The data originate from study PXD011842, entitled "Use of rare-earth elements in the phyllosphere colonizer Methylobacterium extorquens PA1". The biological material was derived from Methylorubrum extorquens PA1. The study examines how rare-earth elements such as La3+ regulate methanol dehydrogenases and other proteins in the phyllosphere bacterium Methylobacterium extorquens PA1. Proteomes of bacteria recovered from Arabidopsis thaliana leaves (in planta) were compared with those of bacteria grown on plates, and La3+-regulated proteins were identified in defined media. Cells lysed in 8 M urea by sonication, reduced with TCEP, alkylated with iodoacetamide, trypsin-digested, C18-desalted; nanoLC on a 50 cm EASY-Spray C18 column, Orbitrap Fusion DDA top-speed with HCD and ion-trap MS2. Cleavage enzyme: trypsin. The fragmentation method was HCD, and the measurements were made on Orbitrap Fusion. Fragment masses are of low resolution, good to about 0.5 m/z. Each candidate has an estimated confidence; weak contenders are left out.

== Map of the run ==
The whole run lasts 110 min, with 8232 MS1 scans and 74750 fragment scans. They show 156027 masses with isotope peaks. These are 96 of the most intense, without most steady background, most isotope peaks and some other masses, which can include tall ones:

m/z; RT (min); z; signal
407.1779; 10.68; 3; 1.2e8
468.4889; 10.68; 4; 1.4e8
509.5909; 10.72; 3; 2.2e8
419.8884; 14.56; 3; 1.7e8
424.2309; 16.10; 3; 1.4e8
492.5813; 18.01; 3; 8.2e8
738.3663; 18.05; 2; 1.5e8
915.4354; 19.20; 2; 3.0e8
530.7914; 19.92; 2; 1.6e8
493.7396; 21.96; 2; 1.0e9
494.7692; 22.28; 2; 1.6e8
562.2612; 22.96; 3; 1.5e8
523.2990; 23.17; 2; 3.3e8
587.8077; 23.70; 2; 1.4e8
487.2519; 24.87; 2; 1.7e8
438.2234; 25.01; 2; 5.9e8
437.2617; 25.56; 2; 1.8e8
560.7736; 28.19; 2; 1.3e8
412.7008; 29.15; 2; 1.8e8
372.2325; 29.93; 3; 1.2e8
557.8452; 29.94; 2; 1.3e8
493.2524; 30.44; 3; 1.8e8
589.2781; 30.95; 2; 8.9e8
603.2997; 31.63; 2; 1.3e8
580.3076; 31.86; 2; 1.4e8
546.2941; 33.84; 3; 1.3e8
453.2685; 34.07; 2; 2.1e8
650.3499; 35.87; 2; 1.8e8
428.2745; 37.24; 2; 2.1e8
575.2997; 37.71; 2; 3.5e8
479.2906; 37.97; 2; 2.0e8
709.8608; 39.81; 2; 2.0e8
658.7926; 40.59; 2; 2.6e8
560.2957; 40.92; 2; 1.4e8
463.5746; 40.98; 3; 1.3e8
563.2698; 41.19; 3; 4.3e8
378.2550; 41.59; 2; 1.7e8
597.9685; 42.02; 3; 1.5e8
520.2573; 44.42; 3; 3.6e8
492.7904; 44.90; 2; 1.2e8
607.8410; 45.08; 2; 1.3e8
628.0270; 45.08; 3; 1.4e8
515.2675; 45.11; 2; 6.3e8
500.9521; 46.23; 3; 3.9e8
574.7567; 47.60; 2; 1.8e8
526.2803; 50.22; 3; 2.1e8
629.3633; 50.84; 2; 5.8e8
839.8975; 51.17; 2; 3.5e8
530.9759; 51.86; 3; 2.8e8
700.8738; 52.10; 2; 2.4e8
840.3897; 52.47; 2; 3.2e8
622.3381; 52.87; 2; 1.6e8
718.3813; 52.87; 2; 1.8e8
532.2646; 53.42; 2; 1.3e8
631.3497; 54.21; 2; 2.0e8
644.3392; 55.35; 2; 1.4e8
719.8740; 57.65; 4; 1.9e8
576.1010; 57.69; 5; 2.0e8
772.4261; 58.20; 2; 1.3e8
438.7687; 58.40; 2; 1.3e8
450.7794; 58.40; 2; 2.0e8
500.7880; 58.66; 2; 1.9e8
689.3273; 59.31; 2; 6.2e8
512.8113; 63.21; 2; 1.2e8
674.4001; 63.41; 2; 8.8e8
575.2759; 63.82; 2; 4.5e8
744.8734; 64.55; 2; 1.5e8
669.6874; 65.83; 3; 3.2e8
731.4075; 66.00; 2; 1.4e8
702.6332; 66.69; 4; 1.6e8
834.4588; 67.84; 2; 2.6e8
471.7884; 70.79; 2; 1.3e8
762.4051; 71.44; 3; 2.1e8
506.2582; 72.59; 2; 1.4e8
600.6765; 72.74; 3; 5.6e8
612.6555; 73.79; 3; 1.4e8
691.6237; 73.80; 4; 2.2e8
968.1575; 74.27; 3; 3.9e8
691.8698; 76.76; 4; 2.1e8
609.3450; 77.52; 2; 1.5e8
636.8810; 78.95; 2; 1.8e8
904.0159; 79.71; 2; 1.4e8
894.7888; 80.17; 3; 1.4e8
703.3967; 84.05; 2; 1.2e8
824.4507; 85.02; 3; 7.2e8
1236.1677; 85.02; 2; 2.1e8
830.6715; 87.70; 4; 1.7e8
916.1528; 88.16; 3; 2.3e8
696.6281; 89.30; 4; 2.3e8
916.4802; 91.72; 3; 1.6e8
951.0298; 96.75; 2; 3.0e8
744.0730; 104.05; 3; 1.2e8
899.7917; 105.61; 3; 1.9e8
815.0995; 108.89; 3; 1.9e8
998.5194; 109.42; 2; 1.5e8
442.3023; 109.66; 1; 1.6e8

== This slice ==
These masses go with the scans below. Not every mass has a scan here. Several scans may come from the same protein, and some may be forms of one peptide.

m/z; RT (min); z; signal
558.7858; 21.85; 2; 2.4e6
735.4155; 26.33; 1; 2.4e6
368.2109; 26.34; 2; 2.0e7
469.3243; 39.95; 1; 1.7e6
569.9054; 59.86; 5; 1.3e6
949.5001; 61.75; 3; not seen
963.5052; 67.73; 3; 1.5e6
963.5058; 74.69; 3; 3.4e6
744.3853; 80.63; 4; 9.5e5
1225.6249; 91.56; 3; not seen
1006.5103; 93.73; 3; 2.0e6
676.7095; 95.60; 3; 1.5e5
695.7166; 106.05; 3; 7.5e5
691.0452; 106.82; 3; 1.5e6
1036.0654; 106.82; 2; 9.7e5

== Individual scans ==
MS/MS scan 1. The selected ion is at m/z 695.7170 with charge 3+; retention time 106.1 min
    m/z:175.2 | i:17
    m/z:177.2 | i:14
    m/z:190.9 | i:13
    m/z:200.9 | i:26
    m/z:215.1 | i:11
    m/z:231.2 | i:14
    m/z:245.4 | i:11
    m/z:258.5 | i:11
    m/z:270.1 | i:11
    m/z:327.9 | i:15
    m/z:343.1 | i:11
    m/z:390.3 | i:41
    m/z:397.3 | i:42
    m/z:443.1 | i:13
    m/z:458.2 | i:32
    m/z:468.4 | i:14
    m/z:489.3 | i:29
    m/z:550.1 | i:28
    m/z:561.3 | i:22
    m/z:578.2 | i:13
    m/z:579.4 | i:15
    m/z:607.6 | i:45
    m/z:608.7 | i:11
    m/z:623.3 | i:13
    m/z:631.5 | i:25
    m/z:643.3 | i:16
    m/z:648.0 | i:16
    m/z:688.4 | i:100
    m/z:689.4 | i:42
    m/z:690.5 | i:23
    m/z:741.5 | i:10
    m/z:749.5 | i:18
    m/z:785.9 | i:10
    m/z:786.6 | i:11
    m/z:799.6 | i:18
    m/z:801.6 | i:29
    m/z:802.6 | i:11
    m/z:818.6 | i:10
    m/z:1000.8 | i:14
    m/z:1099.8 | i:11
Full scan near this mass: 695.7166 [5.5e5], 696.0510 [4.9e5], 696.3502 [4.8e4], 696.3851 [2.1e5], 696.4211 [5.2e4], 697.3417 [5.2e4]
Best hit: (cam)-FKELIEPLADALGAAVGASR
Confidence: uncertain, 60%
Alternative assignments: nothing close
Labelled peaks:
175.2  y1
177.2  a1
245.4  y5++
390.3  y4
458.2  b7++
489.3  y5
550.1  b9++
607.6  b10++
631.5  y7
643.3  b11++
688.4  y8 or b5
801.6  y9
802.6  y9 isotope

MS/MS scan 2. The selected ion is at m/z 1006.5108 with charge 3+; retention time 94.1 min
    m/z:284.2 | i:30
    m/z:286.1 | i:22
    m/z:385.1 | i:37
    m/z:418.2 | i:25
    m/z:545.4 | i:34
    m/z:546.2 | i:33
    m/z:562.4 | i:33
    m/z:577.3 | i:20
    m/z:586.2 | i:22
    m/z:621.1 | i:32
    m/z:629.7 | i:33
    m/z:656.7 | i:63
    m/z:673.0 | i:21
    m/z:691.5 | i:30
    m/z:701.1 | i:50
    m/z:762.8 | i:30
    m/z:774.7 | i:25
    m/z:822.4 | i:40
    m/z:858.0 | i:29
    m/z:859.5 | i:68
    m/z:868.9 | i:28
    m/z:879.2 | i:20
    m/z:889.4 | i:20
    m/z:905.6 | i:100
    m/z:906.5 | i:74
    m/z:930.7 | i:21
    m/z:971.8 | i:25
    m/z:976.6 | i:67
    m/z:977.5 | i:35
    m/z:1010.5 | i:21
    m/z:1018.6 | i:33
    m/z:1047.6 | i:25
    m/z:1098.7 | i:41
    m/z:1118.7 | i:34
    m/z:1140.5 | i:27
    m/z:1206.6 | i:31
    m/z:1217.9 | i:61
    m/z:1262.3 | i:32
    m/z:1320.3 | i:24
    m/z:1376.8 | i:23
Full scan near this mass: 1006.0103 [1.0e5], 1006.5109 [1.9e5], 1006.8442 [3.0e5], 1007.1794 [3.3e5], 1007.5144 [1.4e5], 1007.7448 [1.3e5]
Best hit: (carb)-TAAFKPAEPGSASAAIEAVSAAAPDALGAAYK
Confidence: uncertain, 40%
Alternative assignments: nothing close
Labelled peaks:
562.4  b5
577.3  b12-H2O++
586.2  b12++
701.1  b15++
859.5  b8
905.6  y9
906.5  y9 isotope
976.6  y10
977.5  y10 isotope
1047.6  y11
1118.7  y12

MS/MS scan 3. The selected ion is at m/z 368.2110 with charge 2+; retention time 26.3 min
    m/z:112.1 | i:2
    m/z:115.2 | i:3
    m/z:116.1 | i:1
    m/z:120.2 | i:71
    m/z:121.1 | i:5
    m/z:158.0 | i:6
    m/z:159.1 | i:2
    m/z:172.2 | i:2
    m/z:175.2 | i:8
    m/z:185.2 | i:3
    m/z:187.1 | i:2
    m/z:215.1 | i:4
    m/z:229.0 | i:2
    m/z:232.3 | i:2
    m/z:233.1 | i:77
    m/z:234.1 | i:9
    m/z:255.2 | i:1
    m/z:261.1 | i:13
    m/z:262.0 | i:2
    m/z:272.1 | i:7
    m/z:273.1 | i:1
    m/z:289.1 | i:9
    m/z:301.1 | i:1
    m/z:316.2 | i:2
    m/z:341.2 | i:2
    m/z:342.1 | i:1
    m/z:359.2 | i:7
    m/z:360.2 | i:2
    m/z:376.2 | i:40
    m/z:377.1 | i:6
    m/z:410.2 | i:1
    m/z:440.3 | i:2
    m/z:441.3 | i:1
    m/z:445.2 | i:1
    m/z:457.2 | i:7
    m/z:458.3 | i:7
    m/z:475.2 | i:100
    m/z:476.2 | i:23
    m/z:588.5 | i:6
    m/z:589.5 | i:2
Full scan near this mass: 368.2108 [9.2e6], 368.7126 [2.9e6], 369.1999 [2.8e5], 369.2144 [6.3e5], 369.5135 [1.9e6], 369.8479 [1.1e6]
Best hit: FIVSGGR
Confidence: secure, 99%
Alternative assignments: nothing close
Labelled peaks:
158.0  y1-NH3
175.2  y1
215.1  y2-NH3
233.1  a2
261.1  b2
272.1  y3-NH3
289.1  y3
376.2  y4
377.1  y4 isotope
457.2  y5-H2O
458.3  y5-NH3
475.2  y5
476.2  y5 isotope

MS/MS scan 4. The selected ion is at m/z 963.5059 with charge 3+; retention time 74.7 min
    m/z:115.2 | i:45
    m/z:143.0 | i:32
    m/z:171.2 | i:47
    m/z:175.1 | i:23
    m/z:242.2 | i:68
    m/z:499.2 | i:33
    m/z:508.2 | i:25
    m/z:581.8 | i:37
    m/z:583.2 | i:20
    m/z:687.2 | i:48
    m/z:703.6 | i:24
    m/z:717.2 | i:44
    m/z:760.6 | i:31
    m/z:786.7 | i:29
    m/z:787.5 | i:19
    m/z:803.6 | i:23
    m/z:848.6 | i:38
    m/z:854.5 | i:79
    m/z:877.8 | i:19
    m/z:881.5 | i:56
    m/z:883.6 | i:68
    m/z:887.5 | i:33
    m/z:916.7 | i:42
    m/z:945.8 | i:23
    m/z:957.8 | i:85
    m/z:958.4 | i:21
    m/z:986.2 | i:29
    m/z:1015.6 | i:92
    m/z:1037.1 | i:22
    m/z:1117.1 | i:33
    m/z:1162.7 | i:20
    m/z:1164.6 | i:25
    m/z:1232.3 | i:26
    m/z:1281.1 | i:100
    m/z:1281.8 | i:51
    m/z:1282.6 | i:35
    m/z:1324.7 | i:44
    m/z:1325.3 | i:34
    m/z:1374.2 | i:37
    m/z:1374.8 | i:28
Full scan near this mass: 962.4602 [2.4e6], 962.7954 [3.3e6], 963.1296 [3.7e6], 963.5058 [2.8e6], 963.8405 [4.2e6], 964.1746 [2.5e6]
Best hit: (carb)-VVSPDTFERPIYAGNAIQTVQAGAGKR
Confidence: outside chance, 35%
Alternative assignments: nothing close
Labelled peaks:
115.2  a1
143.0  b1
175.1  y1
242.2  b2
508.2  y10++
687.2  y7
786.7  y8
854.5  y24+++
883.6  y25+++
887.5  y9
957.8  parent-H2O+++
986.2  y19++
1015.6  y10
1232.3  y23++
1281.1  y24++
1324.7  y25++
1374.2  y26++

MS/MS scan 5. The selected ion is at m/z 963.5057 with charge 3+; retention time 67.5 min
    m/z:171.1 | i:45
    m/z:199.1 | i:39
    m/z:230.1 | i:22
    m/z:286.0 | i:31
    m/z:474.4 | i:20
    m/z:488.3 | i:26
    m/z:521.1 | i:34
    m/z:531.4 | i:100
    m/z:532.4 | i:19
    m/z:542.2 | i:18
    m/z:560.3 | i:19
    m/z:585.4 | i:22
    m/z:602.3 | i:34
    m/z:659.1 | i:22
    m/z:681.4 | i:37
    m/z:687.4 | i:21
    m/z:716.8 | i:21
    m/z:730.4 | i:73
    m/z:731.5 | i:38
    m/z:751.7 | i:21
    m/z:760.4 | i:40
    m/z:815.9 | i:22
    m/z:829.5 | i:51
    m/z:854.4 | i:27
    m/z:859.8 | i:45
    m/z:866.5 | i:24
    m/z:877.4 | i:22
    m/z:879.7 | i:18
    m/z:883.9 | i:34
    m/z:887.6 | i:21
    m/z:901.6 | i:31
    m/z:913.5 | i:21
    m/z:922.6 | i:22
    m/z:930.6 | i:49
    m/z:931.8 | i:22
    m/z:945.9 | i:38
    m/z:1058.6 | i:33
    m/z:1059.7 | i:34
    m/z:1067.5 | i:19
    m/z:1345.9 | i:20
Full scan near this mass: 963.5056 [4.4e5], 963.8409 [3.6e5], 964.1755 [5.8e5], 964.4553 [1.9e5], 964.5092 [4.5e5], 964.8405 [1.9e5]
Best hit: VVSPDTFERPIYAGNAIQTVQAGAGK(carb)R
Confidence: uncertain, 40%
Alternative assignments: nothing close
Labelled peaks:
171.1  a2
199.1  b2
474.4  y4
531.4  y5
532.4  y5 isotope
585.4  y6-NH3
602.3  y6
730.4  y7
731.5  y7 isotope
829.5  y8
859.8  b16++
913.5  y9-NH3
930.6  y9
1058.6  y10
1345.9  y25++

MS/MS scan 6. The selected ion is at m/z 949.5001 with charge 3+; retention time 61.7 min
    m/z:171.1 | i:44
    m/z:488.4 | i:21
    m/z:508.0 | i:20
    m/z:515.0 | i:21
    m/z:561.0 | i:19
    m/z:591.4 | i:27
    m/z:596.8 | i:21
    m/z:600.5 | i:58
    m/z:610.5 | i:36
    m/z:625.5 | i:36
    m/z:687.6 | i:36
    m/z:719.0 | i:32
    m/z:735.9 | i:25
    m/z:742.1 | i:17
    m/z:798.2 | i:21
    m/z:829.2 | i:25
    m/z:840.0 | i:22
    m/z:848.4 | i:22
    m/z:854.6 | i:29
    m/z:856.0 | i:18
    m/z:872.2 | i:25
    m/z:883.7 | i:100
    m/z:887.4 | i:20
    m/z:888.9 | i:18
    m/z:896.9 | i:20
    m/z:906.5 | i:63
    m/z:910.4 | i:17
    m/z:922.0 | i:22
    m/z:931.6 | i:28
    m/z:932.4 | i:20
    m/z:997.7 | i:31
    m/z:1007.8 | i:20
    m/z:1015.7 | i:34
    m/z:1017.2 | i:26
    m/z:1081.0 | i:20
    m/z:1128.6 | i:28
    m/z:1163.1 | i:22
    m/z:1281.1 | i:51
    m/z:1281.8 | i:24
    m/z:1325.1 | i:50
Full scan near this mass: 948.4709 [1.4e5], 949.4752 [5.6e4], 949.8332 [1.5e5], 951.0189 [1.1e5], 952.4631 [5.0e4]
Best hit: VVSPDTFERPIYAGN(deam)AIQTVQAGAGKR
Confidence: favoured, 80%
Alternative assignments: nothing close
Labelled peaks:
171.1  a2
488.4  y5
600.5  y12++
687.6  y7
854.6  y24+++
883.7  y25+++
887.4  y9
1015.7  y10
1081.0  b20++
1128.6  b10 or y11
1281.1  y24++
1325.1  y25++

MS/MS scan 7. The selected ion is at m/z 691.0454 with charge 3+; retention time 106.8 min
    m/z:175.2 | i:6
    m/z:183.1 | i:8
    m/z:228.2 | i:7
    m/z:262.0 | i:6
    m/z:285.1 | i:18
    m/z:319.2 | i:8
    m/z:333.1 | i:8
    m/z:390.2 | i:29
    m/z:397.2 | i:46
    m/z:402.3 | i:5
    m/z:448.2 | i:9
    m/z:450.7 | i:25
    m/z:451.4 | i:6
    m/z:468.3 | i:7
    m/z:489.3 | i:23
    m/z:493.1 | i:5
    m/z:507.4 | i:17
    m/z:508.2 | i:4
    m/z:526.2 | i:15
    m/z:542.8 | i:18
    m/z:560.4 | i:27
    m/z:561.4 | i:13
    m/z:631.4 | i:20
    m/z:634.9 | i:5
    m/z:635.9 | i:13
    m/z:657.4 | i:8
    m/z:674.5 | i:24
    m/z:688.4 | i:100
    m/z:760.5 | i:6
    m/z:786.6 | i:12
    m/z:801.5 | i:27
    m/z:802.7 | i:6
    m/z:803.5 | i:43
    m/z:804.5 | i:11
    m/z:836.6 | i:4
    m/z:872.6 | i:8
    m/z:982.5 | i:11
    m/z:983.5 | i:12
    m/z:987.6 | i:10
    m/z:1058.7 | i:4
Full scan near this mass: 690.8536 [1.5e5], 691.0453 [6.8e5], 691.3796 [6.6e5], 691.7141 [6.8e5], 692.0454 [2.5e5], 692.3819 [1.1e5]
Best hit: (carb)-FKELIEPLADALGAAVGASR
Confidence: probable, 90%
Alternative assignments: nothing close
Labelled peaks:
175.2  y1
319.2  b2
333.1  y3
390.2  y4
402.3  b6++
448.2  b3
450.7  b7++
489.3  y5
507.4  b8++
542.8  b9++
560.4  y6
631.4  y7
634.9  y14++
635.9  b11++
657.4  b5-NH3
674.5  b5
688.4  y8
801.5  y9
803.5  b6
804.5  b6 isotope
872.6  y10
987.6  y11
1058.7  y12

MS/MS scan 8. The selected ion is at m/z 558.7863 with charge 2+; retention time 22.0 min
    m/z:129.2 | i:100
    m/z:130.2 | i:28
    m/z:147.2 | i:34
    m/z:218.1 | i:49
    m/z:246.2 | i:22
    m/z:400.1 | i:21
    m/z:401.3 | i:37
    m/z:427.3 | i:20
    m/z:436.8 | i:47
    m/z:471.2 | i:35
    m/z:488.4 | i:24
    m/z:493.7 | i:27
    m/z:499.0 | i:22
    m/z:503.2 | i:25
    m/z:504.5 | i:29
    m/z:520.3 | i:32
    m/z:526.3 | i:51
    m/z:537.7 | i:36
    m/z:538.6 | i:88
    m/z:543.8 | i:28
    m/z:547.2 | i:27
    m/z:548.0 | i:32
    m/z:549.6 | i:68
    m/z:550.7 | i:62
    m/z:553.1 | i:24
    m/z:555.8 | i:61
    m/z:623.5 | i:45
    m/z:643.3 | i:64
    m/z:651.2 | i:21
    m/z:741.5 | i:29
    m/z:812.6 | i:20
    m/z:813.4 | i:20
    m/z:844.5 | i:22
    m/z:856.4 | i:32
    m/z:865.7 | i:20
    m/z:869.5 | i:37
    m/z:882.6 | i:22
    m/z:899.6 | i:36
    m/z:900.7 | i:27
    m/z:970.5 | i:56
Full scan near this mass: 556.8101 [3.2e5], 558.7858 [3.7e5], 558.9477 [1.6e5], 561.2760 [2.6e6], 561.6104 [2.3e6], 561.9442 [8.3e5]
Best hit: (carb)-SDRPELASAK
Confidence: outside chance, 35%
Alternative assignments: nothing close
Labelled peaks:
129.2  y1-H2O
147.2  y1
218.1  y2 or a2
246.2  b2
493.7  y9++
549.6  parent-H2O++
741.5  b6
812.6  b7
882.6  b8-NH3
899.6  b8
900.7  b8 isotope
970.5  b9

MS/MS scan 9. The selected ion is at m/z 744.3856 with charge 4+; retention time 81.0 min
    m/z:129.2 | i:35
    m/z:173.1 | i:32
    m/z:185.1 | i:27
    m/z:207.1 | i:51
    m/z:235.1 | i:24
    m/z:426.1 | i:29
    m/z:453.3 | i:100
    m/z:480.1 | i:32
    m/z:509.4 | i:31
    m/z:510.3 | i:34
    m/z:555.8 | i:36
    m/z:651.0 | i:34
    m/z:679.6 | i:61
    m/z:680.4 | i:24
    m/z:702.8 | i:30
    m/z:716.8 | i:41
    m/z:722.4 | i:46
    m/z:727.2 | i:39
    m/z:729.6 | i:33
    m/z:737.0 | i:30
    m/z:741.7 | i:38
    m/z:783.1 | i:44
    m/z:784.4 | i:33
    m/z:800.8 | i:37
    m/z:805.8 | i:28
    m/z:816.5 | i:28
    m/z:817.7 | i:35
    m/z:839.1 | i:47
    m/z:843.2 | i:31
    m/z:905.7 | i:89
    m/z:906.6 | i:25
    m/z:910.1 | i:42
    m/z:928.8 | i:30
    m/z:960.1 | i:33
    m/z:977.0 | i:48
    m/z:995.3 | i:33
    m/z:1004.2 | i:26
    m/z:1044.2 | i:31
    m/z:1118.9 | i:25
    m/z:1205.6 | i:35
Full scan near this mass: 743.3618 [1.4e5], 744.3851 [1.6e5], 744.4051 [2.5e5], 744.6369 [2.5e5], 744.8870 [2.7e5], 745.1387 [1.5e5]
Best hit: TAAFKPAEPGSASAAIEAVSAAAPDALGAAYK
Confidence: probable, 90%
Alternative assignments: nothing close
Labelled peaks:
129.2  y1-H2O
173.1  b2
509.4  y5
679.6  b15++
800.8  b17++
816.5  b8
905.7  y9
906.6  y9 isotope
1118.9  y12
1205.6  y13

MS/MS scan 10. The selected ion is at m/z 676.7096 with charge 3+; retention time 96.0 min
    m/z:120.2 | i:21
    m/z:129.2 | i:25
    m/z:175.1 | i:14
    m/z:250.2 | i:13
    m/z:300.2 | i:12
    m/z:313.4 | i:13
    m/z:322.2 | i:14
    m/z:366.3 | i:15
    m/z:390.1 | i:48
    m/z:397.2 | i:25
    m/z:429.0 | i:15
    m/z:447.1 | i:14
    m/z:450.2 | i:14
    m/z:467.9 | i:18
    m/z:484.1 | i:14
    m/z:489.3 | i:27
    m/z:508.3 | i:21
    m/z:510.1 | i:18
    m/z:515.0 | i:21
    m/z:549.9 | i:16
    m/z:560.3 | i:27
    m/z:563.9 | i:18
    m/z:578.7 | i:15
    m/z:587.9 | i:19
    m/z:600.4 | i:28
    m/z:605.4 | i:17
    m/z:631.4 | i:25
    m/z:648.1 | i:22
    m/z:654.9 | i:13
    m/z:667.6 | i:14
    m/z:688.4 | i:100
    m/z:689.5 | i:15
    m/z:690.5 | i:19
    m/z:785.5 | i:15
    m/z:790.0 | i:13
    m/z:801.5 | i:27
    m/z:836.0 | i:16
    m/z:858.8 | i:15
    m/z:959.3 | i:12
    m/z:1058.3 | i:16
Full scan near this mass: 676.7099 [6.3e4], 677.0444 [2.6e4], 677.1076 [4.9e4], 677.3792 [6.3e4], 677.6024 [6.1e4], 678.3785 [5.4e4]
Compared with scan 7, this peptide measures about 43.01 Da lighter. Recurring here: that scan's y1, y4, y5, y6, y8 and y9.
Best hit: FKELIEPLADALGAAVGASR
Confidence: secure, 99%
Alternative assignments: nothing close
Labelled peaks:
175.1  y1
390.1  y4
489.3  y5
560.3  y6
605.4  b11-H2O++
631.4  b5 or y7
688.4  y8
689.5  y8 isotope
690.5  b13-H2O++ or y15-H2O++
801.5  y9

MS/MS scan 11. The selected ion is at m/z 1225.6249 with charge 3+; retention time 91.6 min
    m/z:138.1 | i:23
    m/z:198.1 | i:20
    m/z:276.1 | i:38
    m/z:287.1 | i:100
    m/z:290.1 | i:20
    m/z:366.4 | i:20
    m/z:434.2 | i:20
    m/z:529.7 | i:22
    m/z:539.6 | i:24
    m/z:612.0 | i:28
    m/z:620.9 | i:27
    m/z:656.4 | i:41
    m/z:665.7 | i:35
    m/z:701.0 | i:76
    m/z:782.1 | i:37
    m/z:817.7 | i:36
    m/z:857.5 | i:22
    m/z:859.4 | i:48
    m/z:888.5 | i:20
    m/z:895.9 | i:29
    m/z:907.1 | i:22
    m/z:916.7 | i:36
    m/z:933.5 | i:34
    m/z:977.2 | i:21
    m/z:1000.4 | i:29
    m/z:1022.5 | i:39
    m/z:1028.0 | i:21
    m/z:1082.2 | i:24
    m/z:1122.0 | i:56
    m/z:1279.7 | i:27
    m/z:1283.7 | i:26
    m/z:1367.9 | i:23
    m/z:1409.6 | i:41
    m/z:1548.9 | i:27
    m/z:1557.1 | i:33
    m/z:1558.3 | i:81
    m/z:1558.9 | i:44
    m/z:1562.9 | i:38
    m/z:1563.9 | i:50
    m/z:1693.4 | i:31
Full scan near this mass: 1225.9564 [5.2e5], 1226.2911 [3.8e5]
Best hit: (carb)-TAAFKPAEPGSASAAIEAVSAAAPDALGAAYKSEEIAK
Confidence: uncertain, 40%
Alternative assignments: nothing close
Labelled peaks:
198.1  b2-H2O
287.1  b3
434.2  b4
620.9  b13-H2O++
665.7  b14++
701.0  b15++
782.1  y15++
817.7  y16++
857.5  b18++
859.4  b8
888.5  y18++ or y28+++
907.1  b19++
977.2  b21-H2O++
1279.7  y12
1283.7  b28++
1557.1  y33++
1562.9  y15

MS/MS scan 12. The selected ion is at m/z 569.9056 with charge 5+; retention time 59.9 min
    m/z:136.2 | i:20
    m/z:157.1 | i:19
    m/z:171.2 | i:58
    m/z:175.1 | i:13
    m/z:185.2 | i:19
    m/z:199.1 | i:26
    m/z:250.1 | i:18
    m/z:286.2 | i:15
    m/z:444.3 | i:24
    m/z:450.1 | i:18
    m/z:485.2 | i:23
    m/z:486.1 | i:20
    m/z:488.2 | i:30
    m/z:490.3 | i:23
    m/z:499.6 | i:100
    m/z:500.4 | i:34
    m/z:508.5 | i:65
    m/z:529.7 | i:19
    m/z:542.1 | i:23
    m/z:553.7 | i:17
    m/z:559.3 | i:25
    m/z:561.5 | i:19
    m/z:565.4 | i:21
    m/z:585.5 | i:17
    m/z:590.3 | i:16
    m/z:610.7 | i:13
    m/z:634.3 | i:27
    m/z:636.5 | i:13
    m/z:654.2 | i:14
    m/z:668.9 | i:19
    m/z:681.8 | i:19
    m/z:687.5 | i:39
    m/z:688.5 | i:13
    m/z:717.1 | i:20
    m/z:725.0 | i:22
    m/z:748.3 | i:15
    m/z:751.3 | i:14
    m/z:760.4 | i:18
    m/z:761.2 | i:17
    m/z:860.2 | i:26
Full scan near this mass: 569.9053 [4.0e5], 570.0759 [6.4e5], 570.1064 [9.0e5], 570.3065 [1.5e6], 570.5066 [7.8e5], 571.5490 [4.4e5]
Best hit: VVSPDTFERPIYAGNAIQTVQAGAGKR
Confidence: probable, 90%
Alternative assignments: nothing close
Labelled peaks:
136.2  imm Y
157.1  y1-H2O
171.2  a2
175.1  y1
199.1  b2
286.2  b3 or y2-NH3
444.3  y9++
488.2  y5
508.5  y10++
559.3  y6
687.5  y7
688.5  y7 isotope

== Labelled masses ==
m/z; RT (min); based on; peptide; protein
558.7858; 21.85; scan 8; (carb)-SDRPELASAK (only a guess); Electron transfer flavoprotein subunit alpha (B7KV15), if the peptide is right
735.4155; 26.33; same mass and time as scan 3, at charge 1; FIVSGGR; Electron transfer flavoprotein subunit alpha (B7KV15)
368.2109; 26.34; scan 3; FIVSGGR; Electron transfer flavoprotein subunit alpha (B7KV15)
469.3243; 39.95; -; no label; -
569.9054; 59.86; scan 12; VVSPDTFERPIYAGNAIQTVQAGAGKR; Electron transfer flavoprotein subunit alpha (B7KV15)
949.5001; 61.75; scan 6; VVSPDTFERPIYAGN(deam)AIQTVQAGAGKR (uncertain); Electron transfer flavoprotein subunit alpha (B7KV15), if the peptide is right
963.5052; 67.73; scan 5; VVSPDTFERPIYAGNAIQTVQAGAGK(carb)R (only a guess); Electron transfer flavoprotein subunit alpha (B7KV15), if the peptide is right
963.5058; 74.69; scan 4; (carb)-VVSPDTFERPIYAGNAIQTVQAGAGKR (only a guess); Electron transfer flavoprotein subunit alpha (B7KV15), if the peptide is right
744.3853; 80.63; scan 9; TAAFKPAEPGSASAAIEAVSAAAPDALGAAYK; Electron transfer flavoprotein subunit alpha (B7KV15)
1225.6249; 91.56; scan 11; (carb)-TAAFKPAEPGSASAAIEAVSAAAPDALGAAYKSEEIAK (only a guess); Electron transfer flavoprotein subunit alpha (B7KV15), if the peptide is right
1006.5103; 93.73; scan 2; (carb)-TAAFKPAEPGSASAAIEAVSAAAPDALGAAYK (only a guess); Electron transfer flavoprotein subunit alpha (B7KV15), if the peptide is right
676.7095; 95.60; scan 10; FKELIEPLADALGAAVGASR; Electron transfer flavoprotein subunit alpha (B7KV15)
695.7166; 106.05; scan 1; (cam)-FKELIEPLADALGAAVGASR (uncertain); Electron transfer flavoprotein subunit alpha (B7KV15), if the peptide is right
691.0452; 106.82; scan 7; (carb)-FKELIEPLADALGAAVGASR; Electron transfer flavoprotein subunit alpha (B7KV15)
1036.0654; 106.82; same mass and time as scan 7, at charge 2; (carb)-FKELIEPLADALGAAVGASR; Electron transfer flavoprotein subunit alpha (B7KV15)

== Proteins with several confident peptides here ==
- Scans 3, 7, 9, 10 and 12: 4 peptides of Electron transfer flavoprotein subunit alpha (Mchl_1823, B7KV15, Methylorubrum extorquens). These scans cover residues 117-143, 149-180, 197-203 and 211-230 of its 317 residues. Scans 1, 2, 4, 5, 6, 8 and 11 may belong here too.